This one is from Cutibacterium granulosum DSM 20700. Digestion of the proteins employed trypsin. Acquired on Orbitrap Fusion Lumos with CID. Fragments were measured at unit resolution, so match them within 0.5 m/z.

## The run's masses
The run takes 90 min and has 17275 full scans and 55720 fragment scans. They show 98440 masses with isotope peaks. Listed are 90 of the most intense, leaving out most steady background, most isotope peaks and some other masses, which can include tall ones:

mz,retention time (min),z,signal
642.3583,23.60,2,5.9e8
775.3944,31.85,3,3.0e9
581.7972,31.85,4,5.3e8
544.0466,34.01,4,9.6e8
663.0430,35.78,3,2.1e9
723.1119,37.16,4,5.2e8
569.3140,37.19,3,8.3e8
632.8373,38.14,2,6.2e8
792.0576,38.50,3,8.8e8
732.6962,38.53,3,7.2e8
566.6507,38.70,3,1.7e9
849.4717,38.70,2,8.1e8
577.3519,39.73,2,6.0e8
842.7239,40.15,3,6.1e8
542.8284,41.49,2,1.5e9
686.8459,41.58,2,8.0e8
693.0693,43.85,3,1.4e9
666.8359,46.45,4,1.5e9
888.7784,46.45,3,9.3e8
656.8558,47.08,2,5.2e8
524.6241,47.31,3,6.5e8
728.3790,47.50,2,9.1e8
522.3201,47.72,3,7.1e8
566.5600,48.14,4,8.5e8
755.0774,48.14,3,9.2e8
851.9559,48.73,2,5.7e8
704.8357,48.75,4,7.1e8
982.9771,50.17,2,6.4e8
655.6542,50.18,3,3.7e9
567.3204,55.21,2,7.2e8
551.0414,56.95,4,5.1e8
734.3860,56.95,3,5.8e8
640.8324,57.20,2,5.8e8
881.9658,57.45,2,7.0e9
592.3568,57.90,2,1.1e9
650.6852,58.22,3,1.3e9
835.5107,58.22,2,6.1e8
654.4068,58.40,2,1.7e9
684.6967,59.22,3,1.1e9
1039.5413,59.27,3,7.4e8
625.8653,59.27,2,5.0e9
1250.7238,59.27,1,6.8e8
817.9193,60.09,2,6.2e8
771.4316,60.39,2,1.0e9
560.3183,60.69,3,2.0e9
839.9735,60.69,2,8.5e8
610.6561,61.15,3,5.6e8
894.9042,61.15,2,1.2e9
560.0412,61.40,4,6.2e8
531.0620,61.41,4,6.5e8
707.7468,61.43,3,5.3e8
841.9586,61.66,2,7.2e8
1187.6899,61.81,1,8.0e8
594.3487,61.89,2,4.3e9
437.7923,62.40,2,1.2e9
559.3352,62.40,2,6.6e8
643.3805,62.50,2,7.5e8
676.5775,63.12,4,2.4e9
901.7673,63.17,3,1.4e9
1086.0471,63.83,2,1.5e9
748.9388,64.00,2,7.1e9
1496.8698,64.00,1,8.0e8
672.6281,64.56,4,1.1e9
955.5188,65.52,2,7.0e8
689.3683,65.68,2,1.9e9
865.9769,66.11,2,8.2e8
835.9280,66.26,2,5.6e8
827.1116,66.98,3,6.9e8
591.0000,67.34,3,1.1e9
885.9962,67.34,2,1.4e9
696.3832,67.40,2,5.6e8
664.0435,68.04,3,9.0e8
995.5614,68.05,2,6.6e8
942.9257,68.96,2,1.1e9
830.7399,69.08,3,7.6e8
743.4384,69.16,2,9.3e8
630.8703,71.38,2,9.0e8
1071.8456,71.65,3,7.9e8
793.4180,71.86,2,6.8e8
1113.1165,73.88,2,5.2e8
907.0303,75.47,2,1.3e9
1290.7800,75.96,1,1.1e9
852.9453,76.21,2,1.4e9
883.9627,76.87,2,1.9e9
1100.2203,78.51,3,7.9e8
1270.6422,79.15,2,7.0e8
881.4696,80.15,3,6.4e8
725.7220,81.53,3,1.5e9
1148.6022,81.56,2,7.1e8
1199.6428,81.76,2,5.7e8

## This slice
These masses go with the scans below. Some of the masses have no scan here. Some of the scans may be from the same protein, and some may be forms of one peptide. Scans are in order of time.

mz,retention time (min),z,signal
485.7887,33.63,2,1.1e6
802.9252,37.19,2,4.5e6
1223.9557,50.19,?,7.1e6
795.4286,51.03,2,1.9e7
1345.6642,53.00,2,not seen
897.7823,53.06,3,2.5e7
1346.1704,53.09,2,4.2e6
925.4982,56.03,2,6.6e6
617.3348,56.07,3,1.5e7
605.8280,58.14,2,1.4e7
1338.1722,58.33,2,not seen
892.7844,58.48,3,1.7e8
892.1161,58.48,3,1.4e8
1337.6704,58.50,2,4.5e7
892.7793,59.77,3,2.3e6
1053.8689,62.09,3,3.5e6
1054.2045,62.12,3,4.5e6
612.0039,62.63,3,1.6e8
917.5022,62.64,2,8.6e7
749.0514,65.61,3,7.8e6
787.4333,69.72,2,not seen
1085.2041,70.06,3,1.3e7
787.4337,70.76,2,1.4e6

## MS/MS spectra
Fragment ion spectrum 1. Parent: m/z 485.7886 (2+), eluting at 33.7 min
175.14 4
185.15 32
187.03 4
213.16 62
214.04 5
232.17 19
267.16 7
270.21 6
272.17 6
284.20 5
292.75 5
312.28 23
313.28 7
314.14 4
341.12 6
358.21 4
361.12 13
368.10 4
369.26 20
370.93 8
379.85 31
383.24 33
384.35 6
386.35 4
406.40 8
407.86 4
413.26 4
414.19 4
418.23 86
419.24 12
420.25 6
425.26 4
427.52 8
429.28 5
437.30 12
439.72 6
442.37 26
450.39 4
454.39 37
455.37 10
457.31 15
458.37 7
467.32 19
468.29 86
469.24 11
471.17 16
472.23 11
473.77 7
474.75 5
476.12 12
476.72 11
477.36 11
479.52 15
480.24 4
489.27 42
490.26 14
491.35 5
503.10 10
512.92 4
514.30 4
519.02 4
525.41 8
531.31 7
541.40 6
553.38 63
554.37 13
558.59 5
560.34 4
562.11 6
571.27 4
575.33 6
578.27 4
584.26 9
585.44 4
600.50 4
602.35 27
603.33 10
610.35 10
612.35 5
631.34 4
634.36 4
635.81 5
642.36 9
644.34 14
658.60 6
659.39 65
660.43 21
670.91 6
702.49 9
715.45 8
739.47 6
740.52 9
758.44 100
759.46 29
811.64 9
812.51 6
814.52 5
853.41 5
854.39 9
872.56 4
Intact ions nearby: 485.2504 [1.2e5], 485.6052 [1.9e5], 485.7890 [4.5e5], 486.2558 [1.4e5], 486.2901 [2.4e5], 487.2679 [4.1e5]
Suggested sequence: VLVGLAGEGR
Confidence: secure, 99%
Source protein: Aminomethyltransferase (gcvT, U1FAV6)
Matched peaks:
175.14,y1
185.15,a2
213.16,b2
232.17,y2
284.20,a3
312.28,b3
361.12,y3
369.26,b4
379.85,y8++
418.23,y4
419.24,y4 isotope
476.72,precursor-H2O++
489.27,y5
490.26,y5 isotope
525.41,a6
553.38,b6
554.37,b6 isotope
602.35,y6
603.33,y6 isotope
610.35,b7
642.36,y7-NH3
659.39,y7
660.43,y7 isotope
739.47,b8
758.44,y8
759.46,y8 isotope

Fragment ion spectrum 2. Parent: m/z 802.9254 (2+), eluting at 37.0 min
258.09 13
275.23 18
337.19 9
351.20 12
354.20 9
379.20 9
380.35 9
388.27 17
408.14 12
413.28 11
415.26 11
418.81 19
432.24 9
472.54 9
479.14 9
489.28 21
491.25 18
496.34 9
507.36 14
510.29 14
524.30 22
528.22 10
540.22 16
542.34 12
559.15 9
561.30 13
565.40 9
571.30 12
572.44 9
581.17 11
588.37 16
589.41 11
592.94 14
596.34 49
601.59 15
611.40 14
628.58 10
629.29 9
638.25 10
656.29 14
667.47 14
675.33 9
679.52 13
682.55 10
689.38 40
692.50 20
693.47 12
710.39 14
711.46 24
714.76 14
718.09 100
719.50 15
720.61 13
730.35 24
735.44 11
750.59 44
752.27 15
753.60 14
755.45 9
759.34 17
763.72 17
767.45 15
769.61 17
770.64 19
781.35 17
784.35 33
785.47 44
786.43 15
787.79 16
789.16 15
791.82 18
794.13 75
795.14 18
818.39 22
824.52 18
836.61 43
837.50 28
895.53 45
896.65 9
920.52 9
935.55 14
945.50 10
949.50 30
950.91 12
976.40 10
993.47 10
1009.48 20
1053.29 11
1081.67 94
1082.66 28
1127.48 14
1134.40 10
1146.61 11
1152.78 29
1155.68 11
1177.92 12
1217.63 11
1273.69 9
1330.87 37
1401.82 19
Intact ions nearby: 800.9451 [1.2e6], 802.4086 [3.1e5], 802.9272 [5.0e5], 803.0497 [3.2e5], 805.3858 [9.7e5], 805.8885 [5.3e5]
Suggested sequence: VAGPQAGEALDHALAGK
Confidence: secure, 99%
Source protein: Aminomethyltransferase (gcvT, U1FAV6)
Matched peaks:
275.23,y3
388.27,y4
496.34,a6
507.36,b6-NH3
524.30,b6
596.34,y6
689.38,y14++
710.39,b8
711.46,y7
718.09,y15++
781.35,b9
794.13,precursor-H2O++
824.52,y8
895.53,y9
896.65,y9 isotope
1009.48,b11
1081.67,y11
1082.66,y11 isotope
1146.61,b12
1152.78,y12
1217.63,b13
1330.87,b14
1401.82,b15

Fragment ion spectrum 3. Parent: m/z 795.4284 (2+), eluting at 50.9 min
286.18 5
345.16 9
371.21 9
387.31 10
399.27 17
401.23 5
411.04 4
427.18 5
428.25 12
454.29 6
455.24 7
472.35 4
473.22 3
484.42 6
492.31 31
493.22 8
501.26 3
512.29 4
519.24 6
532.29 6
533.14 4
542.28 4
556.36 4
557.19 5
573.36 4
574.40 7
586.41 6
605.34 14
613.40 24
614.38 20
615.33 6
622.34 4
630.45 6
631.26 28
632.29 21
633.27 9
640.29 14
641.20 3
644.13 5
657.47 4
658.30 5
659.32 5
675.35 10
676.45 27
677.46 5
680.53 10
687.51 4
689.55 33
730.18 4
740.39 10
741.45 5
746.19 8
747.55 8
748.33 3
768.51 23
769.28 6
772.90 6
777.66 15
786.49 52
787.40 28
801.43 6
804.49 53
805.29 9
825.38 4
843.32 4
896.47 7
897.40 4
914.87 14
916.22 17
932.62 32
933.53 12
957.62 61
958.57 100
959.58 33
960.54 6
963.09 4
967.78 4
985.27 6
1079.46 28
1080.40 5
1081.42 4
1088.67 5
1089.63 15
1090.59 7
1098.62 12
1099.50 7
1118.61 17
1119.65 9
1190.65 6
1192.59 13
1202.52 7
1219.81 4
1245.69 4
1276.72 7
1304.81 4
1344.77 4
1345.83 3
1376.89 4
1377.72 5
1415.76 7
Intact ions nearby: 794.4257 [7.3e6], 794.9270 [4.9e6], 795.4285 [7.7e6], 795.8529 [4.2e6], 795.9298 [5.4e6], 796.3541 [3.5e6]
Suggested sequence: VLTGTWQGAAIM[Oxidation]VAR
Confidence: secure, 99%
Source protein: Aminomethyltransferase (gcvT, U1FAV6)
Matched peaks:
286.18,a3
345.16,y3
371.21,b4
454.29,b5-H2O
472.35,b5
492.31,y4
493.22,y4 isotope
605.34,y5
630.45,a6
640.29,b6-H2O
641.20,b6-H2O isotope
676.45,y6
677.46,y6 isotope
680.53,y13-H2O++
689.55,y13++
746.19,y14++
747.55,y7
768.51,b7-H2O
804.49,y8
805.29,y8 isotope
825.38,b8-H2O
896.47,b9-H2O
932.62,y9
933.53,y9 isotope
957.62,a10
1098.62,b11
1099.50,b11 isotope
1118.61,y10
1119.65,y10 isotope
1219.81,y11
1245.69,b12
1276.72,y12
1344.77,b13
1345.83,b13 isotope
1377.72,y13
1415.76,b14

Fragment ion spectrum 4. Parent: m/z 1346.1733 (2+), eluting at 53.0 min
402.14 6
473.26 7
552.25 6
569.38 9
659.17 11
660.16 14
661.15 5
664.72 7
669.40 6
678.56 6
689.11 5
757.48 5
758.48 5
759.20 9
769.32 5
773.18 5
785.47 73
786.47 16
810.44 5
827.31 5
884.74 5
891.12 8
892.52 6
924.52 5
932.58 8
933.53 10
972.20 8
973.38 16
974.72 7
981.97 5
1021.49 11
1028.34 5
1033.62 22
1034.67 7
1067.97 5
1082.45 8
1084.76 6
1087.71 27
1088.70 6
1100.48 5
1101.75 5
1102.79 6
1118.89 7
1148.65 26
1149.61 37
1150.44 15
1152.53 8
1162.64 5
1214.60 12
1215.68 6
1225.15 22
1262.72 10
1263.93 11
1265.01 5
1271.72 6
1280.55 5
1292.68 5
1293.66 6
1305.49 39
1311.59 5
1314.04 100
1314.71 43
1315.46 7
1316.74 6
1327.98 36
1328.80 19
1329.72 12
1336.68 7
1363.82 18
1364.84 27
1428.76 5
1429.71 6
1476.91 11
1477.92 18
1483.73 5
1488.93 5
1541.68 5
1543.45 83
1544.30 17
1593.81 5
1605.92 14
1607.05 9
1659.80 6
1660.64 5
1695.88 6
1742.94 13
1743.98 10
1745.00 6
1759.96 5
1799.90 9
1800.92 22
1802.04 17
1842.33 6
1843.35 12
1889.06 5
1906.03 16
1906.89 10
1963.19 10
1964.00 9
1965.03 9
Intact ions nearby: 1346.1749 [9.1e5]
Suggested sequence: LEAGM[Oxidation]PLYGHELTTQ[Deamidated]TFPSQAGLGR
Confidence: uncertain, 55%
Alternatives: LEAGM[Oxidation]PLYGHELTTQTFPSQAGLGR via the M+1 peak (outside chance, 25%); LEAGM[Oxidation]PLYGHELTTQTFPSQ[Deamidated]AGLGR (outside chance, 5%)
The 1 Da shift has two readings: isotope or deamidation.
Source protein: Aminomethyltransferase (gcvT, U1FAV6)
Matched peaks (top candidate):
473.26,y5
785.47,y8
786.47,y8 isotope
932.58,y9
1033.62,y10
1034.67,y10 isotope
1087.71,y20++
1162.64,y11
1214.60,b11
1215.68,b11 isotope
1225.15,y23++
1263.93,y12
1265.01,y12 isotope
1327.98,b12
1328.80,b12 isotope
1364.84,y13
1428.76,b13
1477.92,y14
1742.94,b16-NH3
1759.96,b16
1800.92,y17
1802.04,y17 isotope
1889.06,b17-H2O

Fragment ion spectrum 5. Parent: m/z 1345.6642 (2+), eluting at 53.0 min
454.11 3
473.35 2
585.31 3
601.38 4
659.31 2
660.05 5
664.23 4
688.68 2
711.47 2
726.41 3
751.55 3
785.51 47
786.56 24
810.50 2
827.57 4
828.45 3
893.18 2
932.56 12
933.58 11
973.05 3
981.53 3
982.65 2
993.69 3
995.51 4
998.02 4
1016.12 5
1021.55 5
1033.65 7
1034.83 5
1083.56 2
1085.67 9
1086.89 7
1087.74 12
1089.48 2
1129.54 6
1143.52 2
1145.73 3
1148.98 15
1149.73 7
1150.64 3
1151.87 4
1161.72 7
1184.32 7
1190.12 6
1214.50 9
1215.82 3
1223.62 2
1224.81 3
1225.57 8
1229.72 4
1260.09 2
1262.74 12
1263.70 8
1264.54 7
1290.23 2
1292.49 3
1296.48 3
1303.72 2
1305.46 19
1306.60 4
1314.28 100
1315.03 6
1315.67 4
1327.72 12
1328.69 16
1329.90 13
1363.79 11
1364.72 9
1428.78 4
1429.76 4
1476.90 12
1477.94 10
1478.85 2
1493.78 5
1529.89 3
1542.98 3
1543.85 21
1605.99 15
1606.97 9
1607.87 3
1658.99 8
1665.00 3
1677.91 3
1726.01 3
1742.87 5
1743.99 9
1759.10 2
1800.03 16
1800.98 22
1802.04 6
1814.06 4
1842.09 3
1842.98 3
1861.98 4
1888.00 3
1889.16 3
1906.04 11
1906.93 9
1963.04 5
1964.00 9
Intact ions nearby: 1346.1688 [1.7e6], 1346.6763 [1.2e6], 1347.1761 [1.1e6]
Suggested sequence: LEAGM[Oxidation]PLYGHELTTQTFPSQAGLGR
Confidence: secure, 99%
Source protein: Aminomethyltransferase (gcvT, U1FAV6)
Matched peaks:
473.35,y5
601.38,y6
785.51,y8
786.56,y8 isotope
932.56,y9
1033.65,y10
1034.83,y10 isotope
1085.67,b10
1161.72,y11
1214.50,b11
1224.81,y23++
1262.74,y12
1263.70,y12 isotope
1327.72,b12
1363.79,y13
1364.72,y13 isotope
1428.78,b13
1429.76,b13 isotope
1476.90,y14
1477.94,y14 isotope
1529.89,b14
1605.99,y15
1606.97,y15 isotope
1726.01,y16-NH3
1800.03,y17
1800.98,y17 isotope
1888.00,b17-H2O
1889.16,b17-H2O isotope
1906.04,b17
1906.93,b17 isotope
1963.04,y18

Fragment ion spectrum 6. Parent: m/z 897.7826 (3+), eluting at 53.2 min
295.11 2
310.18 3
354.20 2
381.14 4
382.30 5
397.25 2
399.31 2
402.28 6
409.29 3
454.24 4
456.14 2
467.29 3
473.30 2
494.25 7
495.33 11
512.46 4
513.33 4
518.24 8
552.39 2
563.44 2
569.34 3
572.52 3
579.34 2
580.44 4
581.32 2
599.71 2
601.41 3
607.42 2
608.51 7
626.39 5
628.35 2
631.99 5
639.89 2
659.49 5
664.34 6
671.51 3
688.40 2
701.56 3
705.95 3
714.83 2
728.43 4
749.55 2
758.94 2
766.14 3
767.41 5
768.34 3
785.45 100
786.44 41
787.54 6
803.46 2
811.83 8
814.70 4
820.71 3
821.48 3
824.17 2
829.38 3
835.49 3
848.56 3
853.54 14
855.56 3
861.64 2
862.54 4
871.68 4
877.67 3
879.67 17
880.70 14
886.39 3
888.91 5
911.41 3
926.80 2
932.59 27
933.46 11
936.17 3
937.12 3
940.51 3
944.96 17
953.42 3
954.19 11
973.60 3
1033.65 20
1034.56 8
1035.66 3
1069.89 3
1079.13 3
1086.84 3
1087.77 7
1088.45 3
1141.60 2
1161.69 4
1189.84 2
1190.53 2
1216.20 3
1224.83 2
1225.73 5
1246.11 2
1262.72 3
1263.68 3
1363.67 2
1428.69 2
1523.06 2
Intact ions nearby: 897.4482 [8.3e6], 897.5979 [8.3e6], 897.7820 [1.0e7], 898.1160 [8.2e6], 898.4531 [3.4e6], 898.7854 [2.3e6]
Suggested sequence: LEAGM[Oxidation]PLYGHELTTQTFPSQAGLGR via the M+1 peak
Confidence: secure, 99%
Source protein: Aminomethyltransferase (gcvT, U1FAV6)
Matched peaks:
402.28,y4
473.30,y5
518.24,b5
601.41,y6
631.99,y12++
664.34,b12++
688.40,y7
714.83,b13++
728.43,b7
767.41,y8-H2O
768.34,y8-H2O isotope
785.45,y8
786.44,y8 isotope
803.46,y15++
829.38,b15++
879.67,b16++
932.59,y9
933.46,y9 isotope
1033.65,y10
1034.56,y10 isotope
1161.69,y11
1262.72,y12
1263.68,y12 isotope
1363.67,y13
1428.69,b13

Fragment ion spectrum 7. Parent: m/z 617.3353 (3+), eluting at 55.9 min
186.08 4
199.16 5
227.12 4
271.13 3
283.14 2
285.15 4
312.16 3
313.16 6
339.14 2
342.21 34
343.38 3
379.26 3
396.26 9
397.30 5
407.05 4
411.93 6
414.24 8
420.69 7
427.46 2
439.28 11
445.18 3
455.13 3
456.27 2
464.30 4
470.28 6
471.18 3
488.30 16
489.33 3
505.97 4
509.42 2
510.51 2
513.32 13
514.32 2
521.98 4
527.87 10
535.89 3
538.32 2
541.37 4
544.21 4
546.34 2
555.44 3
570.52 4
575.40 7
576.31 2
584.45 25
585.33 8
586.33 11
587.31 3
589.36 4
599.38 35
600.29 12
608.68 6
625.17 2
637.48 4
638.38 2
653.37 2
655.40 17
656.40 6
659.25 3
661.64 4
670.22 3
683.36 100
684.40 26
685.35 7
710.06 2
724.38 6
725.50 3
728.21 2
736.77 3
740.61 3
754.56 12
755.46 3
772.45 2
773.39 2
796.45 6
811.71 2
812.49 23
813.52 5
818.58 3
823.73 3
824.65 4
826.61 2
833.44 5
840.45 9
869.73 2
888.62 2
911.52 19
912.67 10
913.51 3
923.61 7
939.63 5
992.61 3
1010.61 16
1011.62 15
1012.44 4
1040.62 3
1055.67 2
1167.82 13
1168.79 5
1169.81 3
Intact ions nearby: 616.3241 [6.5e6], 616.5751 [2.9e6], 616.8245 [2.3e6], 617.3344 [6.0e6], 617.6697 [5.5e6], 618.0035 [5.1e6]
Suggested sequence: GKPLPM[Oxidation]TVVDLPFYTR
Confidence: secure, 99%
Source protein: Aminomethyltransferase (gcvT, U1FAV6)
Matched peaks:
186.08,b2
283.14,b3
342.21,y5++
379.26,b4-NH3
396.26,b4
439.28,y3
470.28,b9++
527.87,b10++
584.45,b11++
586.33,y4
587.31,y4 isotope
683.36,y5
684.40,y5 isotope
724.38,b7-NH3
725.50,b7-NH3 isotope
796.45,y6
812.49,a8
840.45,b8
911.52,y7
912.67,y7 isotope
939.63,b9
1010.61,y8
1167.82,b11
1168.79,b11 isotope

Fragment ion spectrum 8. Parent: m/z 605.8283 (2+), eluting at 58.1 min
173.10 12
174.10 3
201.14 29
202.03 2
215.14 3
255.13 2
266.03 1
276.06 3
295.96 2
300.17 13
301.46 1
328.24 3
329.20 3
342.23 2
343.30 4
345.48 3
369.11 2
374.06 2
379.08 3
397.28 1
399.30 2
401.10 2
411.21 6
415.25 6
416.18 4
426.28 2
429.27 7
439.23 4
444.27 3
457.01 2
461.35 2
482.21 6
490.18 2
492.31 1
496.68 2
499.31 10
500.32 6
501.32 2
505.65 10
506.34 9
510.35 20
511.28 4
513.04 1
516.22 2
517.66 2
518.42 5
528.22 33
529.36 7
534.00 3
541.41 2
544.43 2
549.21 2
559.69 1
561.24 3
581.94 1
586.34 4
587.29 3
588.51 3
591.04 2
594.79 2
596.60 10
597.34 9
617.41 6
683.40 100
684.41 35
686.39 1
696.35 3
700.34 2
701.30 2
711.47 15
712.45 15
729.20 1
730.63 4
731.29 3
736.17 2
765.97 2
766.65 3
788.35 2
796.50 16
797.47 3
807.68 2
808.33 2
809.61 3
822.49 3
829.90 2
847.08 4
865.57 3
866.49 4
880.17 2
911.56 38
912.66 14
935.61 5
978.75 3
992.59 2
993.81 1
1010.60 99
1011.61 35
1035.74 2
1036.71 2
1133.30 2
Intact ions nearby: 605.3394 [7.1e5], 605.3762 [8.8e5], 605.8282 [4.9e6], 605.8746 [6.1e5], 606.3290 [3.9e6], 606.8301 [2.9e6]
Against scan 7, this peptide measures about 639.34 Da lighter. Shared peaks include that scan's y3, y4, y5, y6, y7 and y8. Shifted by that mass: scan 7's b8 to 201.14 (b2 here), b9 to 300.17 (b3 here), b11 to 528.22 (b5 here).
Suggested sequence: TVVDLPFYTR
Confidence: secure, 99%
Source protein: Aminomethyltransferase (gcvT, U1FAV6)
Matched peaks:
173.10,a2
201.14,b2
300.17,b3
415.25,b4
439.23,y3
505.65,y8++
510.35,b5-H2O
511.28,b5-H2O isotope
528.22,b5
529.36,b5 isotope
586.34,y4
596.60,precursor-H2O++
683.40,y5
684.41,y5 isotope
796.50,y6
797.47,y6 isotope
911.56,y7
912.66,y7 isotope
935.61,b8
1010.60,y8
1011.61,y8 isotope
1036.71,b9

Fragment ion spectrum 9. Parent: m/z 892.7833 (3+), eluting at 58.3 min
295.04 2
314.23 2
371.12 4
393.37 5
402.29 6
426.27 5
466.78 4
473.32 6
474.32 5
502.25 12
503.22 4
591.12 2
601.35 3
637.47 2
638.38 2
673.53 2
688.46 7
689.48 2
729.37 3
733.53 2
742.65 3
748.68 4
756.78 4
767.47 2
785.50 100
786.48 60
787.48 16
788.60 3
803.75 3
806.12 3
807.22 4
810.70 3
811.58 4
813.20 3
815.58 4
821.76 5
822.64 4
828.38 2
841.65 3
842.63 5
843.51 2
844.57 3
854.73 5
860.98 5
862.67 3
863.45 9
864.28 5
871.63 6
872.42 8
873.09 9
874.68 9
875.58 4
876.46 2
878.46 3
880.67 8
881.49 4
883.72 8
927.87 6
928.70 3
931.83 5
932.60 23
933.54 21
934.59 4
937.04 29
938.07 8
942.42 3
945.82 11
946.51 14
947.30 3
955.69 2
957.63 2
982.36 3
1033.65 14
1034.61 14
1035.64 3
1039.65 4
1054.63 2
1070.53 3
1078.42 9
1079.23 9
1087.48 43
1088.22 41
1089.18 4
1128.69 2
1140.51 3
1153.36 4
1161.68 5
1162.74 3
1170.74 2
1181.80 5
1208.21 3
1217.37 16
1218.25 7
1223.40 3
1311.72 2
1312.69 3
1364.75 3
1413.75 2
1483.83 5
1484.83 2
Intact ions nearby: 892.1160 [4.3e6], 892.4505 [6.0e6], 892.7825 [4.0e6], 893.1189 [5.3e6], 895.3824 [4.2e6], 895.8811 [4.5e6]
Suggested sequence: LEAGMPLYGHELTTQ[Deamidated]TFPSQAGLGR via the M+1 peak
Confidence: probable, 90%
Source protein: Aminomethyltransferase (gcvT, U1FAV6)
Matched peaks:
314.23,b3
402.29,y4
473.32,y5
502.25,b5
503.22,b5 isotope
688.46,y7
689.48,y7 isotope
767.47,y8-H2O
785.50,y8
786.48,y8 isotope
863.45,b16-H2O++ or y16-H2O++
932.60,y9
937.04,b17-H2O++
945.82,b17++
1033.65,y10
1087.48,y20++
1181.80,y22++
1217.37,y23++
1311.72,b12
1364.75,y13

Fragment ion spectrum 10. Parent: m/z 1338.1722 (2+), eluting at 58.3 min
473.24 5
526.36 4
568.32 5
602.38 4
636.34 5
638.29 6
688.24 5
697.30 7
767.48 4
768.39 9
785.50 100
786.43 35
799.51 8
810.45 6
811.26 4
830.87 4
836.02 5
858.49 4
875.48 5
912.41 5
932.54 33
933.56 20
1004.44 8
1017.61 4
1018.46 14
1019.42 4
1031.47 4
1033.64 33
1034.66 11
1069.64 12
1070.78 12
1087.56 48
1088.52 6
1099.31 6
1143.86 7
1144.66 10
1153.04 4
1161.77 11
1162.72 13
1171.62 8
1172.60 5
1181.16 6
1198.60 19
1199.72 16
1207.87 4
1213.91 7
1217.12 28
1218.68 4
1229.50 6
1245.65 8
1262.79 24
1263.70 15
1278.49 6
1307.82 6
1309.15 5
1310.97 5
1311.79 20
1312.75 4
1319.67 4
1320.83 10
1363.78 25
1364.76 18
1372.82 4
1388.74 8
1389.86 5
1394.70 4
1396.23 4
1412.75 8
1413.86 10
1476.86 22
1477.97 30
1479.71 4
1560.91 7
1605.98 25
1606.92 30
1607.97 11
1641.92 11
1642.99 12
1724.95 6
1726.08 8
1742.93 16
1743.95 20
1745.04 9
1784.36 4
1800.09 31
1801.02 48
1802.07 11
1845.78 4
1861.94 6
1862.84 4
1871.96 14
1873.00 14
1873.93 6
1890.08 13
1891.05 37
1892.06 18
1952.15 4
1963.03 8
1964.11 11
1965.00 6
Suggested sequence: LEAGMPLYGHELTTQTFPSQ[Deamidated]AGLGR
Confidence: uncertain, 60%
Alternatives: LEAGMPLYGHELTTQ[Deamidated]TFPSQAGLGR (outside chance, 15%); LEAGMPLYGHELTTQTFPSQAGLGR via the M+1 peak (outside chance, 10%)
The 1 Da shift has two readings: isotope or deamidation.
Source protein: Aminomethyltransferase (gcvT, U1FAV6)
Matched peaks (top candidate):
473.24,y5
602.38,y6
768.39,y8-H2O
858.49,b8-NH3
875.48,b8
932.54,b9
933.56,y9
1017.61,y10-NH3
1069.64,b10
1087.56,y20++
1144.66,y11-H2O
1162.72,y11
1198.60,b11
1199.72,b11 isotope
1217.12,y23++
1245.65,y12-H2O
1263.70,y12
1311.79,b12
1312.75,b12 isotope
1364.76,y13
1394.70,b13-H2O
1412.75,b13
1477.97,y14
1606.92,y15
1607.97,y15 isotope
1641.92,b15
1642.99,b15 isotope
1724.95,b16-H2O
1742.93,b16
1743.95,y16
1745.04,y16 isotope
1801.02,y17
1802.07,y17 isotope
1871.96,b17-H2O
1890.08,b17
1964.11,y18
1965.00,y18 isotope

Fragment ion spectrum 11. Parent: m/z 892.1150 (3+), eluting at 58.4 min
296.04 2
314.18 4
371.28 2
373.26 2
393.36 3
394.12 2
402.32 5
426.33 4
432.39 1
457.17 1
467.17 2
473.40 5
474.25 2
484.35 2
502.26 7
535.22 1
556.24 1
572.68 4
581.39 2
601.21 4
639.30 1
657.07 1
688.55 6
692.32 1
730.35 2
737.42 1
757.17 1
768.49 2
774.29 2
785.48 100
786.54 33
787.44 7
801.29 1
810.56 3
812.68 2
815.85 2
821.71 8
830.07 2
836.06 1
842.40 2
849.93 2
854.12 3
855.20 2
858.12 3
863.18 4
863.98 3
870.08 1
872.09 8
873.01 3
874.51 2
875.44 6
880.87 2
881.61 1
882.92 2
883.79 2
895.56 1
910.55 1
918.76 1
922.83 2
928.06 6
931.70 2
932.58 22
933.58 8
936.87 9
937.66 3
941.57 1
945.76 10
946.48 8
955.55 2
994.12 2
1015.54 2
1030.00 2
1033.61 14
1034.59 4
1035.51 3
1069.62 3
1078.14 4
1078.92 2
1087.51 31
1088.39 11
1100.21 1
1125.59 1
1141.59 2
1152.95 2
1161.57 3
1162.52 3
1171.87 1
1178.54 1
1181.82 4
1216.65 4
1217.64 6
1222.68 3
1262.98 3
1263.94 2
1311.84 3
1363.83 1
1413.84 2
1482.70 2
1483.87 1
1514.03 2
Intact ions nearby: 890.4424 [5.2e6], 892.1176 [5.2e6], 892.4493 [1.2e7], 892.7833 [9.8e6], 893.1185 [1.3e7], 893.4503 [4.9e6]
Compared with scan 5, this peptide measures about 15.99 Da lighter. Shared peaks include scan 5's y5, y8, y9, y10 and y11. Moved by the same mass, divided by the ion's charge: that scan's b10 to 1069.62, b12 to 1311.84, y23++ to 1216.65.
Suggested sequence: LEAGMPLYGHELTTQTFPSQAGLGR
Confidence: secure, 99%
Source protein: Aminomethyltransferase (gcvT, U1FAV6)
Matched peaks:
314.18,b3
393.36,y8++
402.32,y4
473.40,y5
474.25,y5 isotope
502.26,b5
688.55,y7
785.48,y8
786.54,y8 isotope
821.71,b15++
872.09,y16++ or b16++
875.44,b8
932.58,y9
933.58,y9 isotope
936.87,b17-H2O++ or b17-NH3++
945.76,b17++
1033.61,y10
1034.59,y10 isotope
1069.62,b10
1078.14,y20-H2O++
1087.51,y20++
1161.57,y11
1162.52,y11 isotope
1216.65,y23++
1311.84,b12

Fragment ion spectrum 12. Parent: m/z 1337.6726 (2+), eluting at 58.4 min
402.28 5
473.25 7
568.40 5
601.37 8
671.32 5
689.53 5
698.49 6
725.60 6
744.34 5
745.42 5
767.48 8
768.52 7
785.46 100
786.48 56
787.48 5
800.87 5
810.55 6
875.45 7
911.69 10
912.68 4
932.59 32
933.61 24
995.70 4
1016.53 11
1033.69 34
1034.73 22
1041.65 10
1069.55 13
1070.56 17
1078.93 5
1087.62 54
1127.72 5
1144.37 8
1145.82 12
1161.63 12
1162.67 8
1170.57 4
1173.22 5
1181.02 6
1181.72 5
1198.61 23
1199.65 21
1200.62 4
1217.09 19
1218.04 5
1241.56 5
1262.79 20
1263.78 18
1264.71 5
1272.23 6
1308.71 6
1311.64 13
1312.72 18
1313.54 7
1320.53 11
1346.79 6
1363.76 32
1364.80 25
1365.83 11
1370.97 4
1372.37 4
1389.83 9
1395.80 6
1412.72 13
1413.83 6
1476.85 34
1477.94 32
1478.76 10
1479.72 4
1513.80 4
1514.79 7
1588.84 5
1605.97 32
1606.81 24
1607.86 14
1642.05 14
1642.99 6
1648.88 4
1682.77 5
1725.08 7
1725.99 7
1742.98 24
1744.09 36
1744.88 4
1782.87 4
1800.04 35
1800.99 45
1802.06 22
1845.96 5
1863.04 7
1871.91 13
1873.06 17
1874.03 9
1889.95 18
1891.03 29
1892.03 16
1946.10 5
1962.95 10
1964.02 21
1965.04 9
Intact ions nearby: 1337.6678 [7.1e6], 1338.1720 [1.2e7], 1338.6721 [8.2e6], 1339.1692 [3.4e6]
Same neutral mass as scan 11, in a different charge state and at about the same time. The peaks in common include that scan's b8, b10, b12, y4, y5, y8, y10 and y11.
Suggested sequence: LEAGMPLYGHELTTQTFPSQAGLGR
Confidence: secure, 99%
Source protein: Aminomethyltransferase (gcvT, U1FAV6)
Matched peaks:
402.28,y4
473.25,y5
601.37,y6
767.48,y8-H2O
785.46,y8
786.48,y8 isotope
875.45,b8
932.59,y9 or b9
1016.53,y10-NH3
1033.69,y10
1034.73,y10 isotope
1041.65,a10
1069.55,b10
1161.63,y11
1162.67,y11 isotope
1170.57,a11
1198.61,b11
1199.65,b11 isotope
1262.79,y12
1263.78,y12 isotope
1272.23,y24-H2O++
1311.64,b12
1346.79,y13-NH3
1363.76,y13
1364.80,y13 isotope
1412.72,b13
1413.83,b13 isotope
1476.85,y14
1477.94,y14 isotope
1513.80,b14
1588.84,y15-NH3
1605.97,y15
1606.81,y15 isotope
1742.98,y16 or b16
1782.87,y17-NH3
1800.04,y17
1800.99,y17 isotope
1871.91,b17-H2O
1873.06,b17-H2O isotope
1889.95,b17
1946.10,y18-NH3
1962.95,y18

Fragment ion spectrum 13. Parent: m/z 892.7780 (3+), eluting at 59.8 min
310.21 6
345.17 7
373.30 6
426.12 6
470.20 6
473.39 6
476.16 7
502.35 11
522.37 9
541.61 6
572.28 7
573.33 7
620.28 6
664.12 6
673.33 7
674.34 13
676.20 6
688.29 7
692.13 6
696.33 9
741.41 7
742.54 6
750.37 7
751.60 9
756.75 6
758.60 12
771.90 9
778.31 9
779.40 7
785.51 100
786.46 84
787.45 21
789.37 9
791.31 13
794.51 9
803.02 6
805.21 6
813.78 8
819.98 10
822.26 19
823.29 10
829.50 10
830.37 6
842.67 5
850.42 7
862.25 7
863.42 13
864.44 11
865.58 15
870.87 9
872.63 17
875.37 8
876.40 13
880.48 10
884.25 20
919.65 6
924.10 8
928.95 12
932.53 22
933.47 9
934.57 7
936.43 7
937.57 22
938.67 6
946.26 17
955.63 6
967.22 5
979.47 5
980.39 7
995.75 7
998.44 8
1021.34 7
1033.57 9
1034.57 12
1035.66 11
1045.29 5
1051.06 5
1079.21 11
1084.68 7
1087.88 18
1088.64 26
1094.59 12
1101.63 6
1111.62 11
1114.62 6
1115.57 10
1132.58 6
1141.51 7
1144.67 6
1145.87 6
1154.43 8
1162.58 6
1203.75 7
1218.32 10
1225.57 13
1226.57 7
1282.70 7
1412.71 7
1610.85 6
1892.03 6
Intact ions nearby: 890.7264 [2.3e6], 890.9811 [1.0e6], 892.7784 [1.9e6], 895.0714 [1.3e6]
Suggested sequence: LEAGMPLYGHELTTQ[Deamidated]TFPSQAGLGR via the M+1 peak
Confidence: favoured, 65%
Alternatives: LEAGMPLYGHELTTQTFPSQ[Deamidated]AGLGR via the M+1 peak (outside chance, 5%)
Source protein: Aminomethyltransferase (gcvT, U1FAV6), if the peptide is right
Matched peaks (top candidate):
473.39,y5
502.35,b5
688.29,y7
785.51,y8
822.26,b15++
863.42,b16-H2O++ or y16-H2O++
872.63,y16++ or b16++
875.37,b8
932.53,y9 or b9
946.26,b17++
1033.57,y10
1087.88,y20++
1162.58,y11
1412.71,b13

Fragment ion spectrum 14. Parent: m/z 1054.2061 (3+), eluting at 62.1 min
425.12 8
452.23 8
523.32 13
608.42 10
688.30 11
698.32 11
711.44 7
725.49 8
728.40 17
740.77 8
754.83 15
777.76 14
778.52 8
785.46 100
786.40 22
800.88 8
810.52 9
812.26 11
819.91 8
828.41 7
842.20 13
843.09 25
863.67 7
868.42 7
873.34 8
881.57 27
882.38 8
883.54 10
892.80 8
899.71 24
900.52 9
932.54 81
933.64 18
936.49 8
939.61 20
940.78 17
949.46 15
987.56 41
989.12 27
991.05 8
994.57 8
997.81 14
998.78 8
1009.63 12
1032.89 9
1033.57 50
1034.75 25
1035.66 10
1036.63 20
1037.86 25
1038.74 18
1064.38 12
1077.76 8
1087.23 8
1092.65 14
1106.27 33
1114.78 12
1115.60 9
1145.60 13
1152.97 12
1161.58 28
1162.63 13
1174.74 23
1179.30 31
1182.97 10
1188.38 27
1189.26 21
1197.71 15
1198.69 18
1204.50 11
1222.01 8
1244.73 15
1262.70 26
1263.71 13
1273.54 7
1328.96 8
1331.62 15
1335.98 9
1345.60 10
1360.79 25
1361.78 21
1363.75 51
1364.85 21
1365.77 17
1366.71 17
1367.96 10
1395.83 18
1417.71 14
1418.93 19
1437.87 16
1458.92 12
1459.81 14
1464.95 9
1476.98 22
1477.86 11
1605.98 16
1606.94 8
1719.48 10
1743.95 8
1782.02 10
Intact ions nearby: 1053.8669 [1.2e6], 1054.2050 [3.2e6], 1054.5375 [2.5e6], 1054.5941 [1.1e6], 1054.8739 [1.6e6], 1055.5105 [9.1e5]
Suggested sequence: DTLRLEAGMPLYGHELTTQTFPSQAGLGR via the M+1 peak
Confidence: secure, 99%
Source protein: Aminomethyltransferase (gcvT, U1FAV6)
Matched peaks:
688.30,y7
711.44,b6-NH3
728.40,b6
785.46,y8
786.40,y8 isotope
828.41,a8
932.54,y9
933.64,y9 isotope
949.46,b17++
987.56,b9
991.05,b18-H2O++
1033.57,y10
1034.75,y10 isotope
1064.38,b19++
1087.23,y20++
1114.78,b20++
1161.58,y11
1162.63,y11 isotope
1179.30,b21-H2O++
1188.38,b21++
1197.71,b11
1244.73,y12-H2O
1262.70,y12
1263.71,y12 isotope
1360.79,b12
1361.78,b12 isotope
1363.75,y13
1364.85,y13 isotope
1417.71,b13
1459.81,y14-NH3
1464.95,b27++
1605.98,y15
1606.94,y15 isotope

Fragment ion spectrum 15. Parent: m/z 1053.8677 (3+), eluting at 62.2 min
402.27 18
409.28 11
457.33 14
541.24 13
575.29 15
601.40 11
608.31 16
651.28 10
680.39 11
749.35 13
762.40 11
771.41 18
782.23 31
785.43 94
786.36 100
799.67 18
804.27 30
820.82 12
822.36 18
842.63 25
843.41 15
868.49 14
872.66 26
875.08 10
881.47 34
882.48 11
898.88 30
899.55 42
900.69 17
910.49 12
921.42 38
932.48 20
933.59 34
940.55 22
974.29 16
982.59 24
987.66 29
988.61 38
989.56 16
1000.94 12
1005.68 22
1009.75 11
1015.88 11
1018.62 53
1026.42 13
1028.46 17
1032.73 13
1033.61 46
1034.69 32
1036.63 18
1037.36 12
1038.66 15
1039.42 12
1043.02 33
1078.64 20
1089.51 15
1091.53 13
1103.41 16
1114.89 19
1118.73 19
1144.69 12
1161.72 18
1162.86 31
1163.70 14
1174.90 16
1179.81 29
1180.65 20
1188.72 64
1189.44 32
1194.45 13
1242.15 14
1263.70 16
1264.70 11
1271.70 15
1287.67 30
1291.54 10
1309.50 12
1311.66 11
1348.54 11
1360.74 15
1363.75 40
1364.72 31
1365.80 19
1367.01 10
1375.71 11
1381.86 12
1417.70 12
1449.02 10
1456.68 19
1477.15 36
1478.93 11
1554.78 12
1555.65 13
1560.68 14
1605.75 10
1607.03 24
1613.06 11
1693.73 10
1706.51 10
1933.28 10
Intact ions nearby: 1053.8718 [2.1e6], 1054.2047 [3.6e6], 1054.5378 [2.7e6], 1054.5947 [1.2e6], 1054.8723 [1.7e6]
Against scan 12, the neutral mass is about 485.25 Da heavier. Recurring here: scan 12's y4, y6, y8, y10, y11, y13 and y15. Shifted by that mass: that scan's b8 to 1360.74 (b12 here), b10 to 1554.78 (b14 here).
Suggested sequence: DTLRLEAGMPLYGHELTTQTFPSQAGLGR
Confidence: secure, 99%
Source protein: Aminomethyltransferase (gcvT, U1FAV6)
Matched peaks:
402.27,y4
601.40,y6
785.43,y8
799.67,b7
842.63,b15++
898.88,b16++
932.48,y9
940.55,b17-H2O++
987.66,b9
1015.88,y28+++
1033.61,y10
1034.69,y10 isotope
1038.66,y19++
1114.89,b20++
1161.72,y11
1360.74,b12
1363.75,y13
1364.72,y13 isotope
1417.70,b13
1554.78,b14
1555.65,b14 isotope
1605.75,y15

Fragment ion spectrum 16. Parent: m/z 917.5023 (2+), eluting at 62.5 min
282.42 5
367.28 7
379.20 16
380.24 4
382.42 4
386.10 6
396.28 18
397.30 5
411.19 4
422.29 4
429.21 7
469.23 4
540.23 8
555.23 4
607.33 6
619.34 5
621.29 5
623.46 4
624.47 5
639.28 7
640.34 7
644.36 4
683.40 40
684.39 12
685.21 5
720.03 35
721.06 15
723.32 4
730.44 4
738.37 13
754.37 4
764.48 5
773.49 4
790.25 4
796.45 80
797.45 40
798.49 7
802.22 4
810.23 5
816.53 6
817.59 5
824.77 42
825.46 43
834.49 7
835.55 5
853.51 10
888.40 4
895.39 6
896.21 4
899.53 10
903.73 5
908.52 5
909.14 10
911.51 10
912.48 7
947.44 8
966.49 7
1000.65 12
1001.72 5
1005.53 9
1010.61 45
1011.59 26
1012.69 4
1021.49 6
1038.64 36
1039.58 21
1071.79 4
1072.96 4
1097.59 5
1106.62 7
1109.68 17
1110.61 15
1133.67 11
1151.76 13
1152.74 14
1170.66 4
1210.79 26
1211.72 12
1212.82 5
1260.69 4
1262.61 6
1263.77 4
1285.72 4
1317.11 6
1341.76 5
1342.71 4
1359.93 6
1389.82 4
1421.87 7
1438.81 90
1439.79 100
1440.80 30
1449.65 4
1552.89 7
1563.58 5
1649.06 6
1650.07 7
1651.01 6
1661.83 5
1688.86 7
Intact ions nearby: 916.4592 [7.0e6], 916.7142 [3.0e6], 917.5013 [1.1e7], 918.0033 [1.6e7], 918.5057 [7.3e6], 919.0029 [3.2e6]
Relative to scan 7, this peptide measures about 15.99 Da lighter. Shared peaks include that scan's b4, y5, y6, y7 and y8. Shifted by that mass: that scan's b11 to 1151.76.
Suggested sequence: GKPLPMTVVDLPFYTR
Confidence: secure, 99%
Source protein: Aminomethyltransferase (gcvT, U1FAV6)
Matched peaks:
379.20,b4-NH3
380.24,b4-NH3 isotope
396.28,b4
397.30,b4 isotope
422.29,y3-NH3
607.33,b6-NH3
624.47,b6
683.40,y5
684.39,y5 isotope
720.03,y12++
796.45,y6
797.45,y6 isotope
824.77,y14++ or b8
908.52,precursor-H2O++
911.51,y7
912.48,y7 isotope
1010.61,y8
1011.59,y8 isotope
1038.64,b10
1039.58,b10 isotope
1109.68,y9
1110.61,y9 isotope
1133.67,b11-H2O
1151.76,b11
1210.79,y10
1211.72,y10 isotope
1341.76,y11
1342.71,y11 isotope
1421.87,y12-NH3
1438.81,y12
1439.79,y12 isotope
1649.06,y14
1650.07,y14 isotope

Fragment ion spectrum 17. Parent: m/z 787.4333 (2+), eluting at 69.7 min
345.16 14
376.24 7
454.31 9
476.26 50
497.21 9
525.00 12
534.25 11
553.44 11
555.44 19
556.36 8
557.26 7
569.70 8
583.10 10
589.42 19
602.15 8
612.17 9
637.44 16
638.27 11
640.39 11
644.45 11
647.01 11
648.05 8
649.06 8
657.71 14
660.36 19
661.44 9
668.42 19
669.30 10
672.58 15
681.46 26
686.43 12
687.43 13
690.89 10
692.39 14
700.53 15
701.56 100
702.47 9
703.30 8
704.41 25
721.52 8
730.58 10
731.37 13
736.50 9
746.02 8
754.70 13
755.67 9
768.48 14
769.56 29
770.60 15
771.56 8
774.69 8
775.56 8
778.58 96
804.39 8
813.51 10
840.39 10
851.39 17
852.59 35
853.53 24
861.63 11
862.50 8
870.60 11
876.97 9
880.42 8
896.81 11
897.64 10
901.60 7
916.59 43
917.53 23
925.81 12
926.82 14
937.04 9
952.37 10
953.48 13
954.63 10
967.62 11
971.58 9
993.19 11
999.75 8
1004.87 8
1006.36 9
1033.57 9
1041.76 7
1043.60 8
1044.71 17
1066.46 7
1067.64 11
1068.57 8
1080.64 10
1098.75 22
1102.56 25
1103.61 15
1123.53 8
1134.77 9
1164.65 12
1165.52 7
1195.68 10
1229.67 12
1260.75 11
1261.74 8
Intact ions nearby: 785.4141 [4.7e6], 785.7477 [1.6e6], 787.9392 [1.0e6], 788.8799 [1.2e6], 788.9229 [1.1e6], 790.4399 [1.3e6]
Relative to scan 3, the neutral mass is about 15.99 Da lighter. The peaks in common include scan 3's b11 and y3. Shifted by that mass: scan 3's b12 to 1229.67, y4 to 476.26, y5 to 589.42, y6 to 660.36, y7 to 731.37.
Suggested sequence: VLTGTWQGAAIMVAR
Confidence: secure, 99%
Source protein: Aminomethyltransferase (gcvT, U1FAV6)
Matched peaks:
345.16,y3
454.31,b5-H2O
476.26,y4
589.42,y5
640.39,b6-H2O
660.36,y6
661.44,y6 isotope
731.37,y7
768.48,b7-H2O
778.58,precursor-H2O++
916.59,y9
917.53,y9 isotope
967.62,b10-H2O
1080.64,b11-H2O
1098.75,b11
1102.56,y10
1103.61,y10 isotope
1229.67,b12
1260.75,y12
1261.74,y12 isotope

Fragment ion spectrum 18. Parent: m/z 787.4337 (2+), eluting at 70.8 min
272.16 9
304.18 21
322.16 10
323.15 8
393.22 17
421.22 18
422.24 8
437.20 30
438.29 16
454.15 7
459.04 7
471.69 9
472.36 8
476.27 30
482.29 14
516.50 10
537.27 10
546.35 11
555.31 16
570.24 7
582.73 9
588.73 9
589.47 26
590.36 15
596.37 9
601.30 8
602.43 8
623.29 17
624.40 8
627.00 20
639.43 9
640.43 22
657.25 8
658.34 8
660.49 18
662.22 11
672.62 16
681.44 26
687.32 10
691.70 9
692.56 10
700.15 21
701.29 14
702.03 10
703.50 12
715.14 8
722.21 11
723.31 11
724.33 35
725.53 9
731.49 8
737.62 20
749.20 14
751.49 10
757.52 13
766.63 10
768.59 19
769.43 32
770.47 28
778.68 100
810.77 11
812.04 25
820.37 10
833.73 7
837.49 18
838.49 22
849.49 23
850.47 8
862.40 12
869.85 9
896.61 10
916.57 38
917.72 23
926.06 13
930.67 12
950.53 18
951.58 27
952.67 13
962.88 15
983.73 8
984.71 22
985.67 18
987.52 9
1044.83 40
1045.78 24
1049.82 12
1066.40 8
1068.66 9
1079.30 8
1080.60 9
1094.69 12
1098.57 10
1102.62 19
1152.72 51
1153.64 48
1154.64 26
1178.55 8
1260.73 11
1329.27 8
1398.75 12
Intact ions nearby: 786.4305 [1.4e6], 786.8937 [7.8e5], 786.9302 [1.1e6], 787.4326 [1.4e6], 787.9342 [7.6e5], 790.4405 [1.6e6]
The same precursor as scan 17. The peaks in common include that scan's b11, y4, y5, y6, y7, y9, y10 and y12.
Suggested sequence: VLTGTWQGAAIMVAR
Confidence: secure, 99%
Source protein: Aminomethyltransferase (gcvT, U1FAV6)
Matched peaks:
454.15,b5-H2O
459.04,y9++
472.36,b5
476.27,y4
589.47,y5
602.43,y11++
640.43,b6-H2O
660.49,y6
681.44,y13++
731.49,y7
769.43,b7-NH3
778.68,precursor-H2O++
896.61,b9-H2O
916.57,y9
917.72,y9 isotope
1080.60,b11-H2O
1098.57,b11
1102.62,y10
1260.73,y12

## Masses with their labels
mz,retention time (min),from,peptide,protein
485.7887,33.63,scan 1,VLVGLAGEGR,gcvT
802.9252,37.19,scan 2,VAGPQAGEALDHALAGK,gcvT
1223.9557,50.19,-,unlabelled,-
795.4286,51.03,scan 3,VLTGTWQGAAIM[Oxidation]VAR,gcvT
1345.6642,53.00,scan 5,LEAGM[Oxidation]PLYGHELTTQTFPSQAGLGR,gcvT
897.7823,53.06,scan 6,LEAGM[Oxidation]PLYGHELTTQTFPSQAGLGR via the M+1 peak,gcvT
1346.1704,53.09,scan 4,LEAGM[Oxidation]PLYGHELTTQ[Deamidated]TFPSQAGLGR (uncertain),gcvT
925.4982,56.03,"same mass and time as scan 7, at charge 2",GKPLPM[Oxidation]TVVDLPFYTR,gcvT
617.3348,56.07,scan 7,GKPLPM[Oxidation]TVVDLPFYTR,gcvT
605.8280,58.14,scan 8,TVVDLPFYTR,gcvT
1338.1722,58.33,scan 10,LEAGMPLYGHELTTQTFPSQ[Deamidated]AGLGR (uncertain),gcvT
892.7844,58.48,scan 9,LEAGMPLYGHELTTQ[Deamidated]TFPSQAGLGR via the M+1 peak,gcvT
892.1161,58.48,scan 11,LEAGMPLYGHELTTQTFPSQAGLGR,gcvT
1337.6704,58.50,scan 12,LEAGMPLYGHELTTQTFPSQAGLGR,gcvT
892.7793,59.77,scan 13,LEAGMPLYGHELTTQ[Deamidated]TFPSQAGLGR via the M+1 peak (uncertain),"gcvT, if the peptide is right"
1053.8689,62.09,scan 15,DTLRLEAGMPLYGHELTTQTFPSQAGLGR,gcvT
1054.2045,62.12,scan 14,DTLRLEAGMPLYGHELTTQTFPSQAGLGR via the M+1 peak,gcvT
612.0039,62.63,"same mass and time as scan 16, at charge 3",GKPLPMTVVDLPFYTR,gcvT
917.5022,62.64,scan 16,GKPLPMTVVDLPFYTR,gcvT
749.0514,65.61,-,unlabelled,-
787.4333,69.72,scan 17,VLTGTWQGAAIMVAR,gcvT
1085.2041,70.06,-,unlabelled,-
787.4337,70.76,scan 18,VLTGTWQGAAIMVAR,gcvT

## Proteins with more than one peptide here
- Scans 1, 2, 3, 4, 5, 6, 7, 8, 9, 10, 11, 12, 14, 15, 16, 17 and 18: 7 peptides of Aminomethyltransferase (gcvT, U1FAV6). These scans cover residues 61-77, 184-198, 240-268, 294-303 and 358-373 of its 375 residues. Scan 13 may belong here too.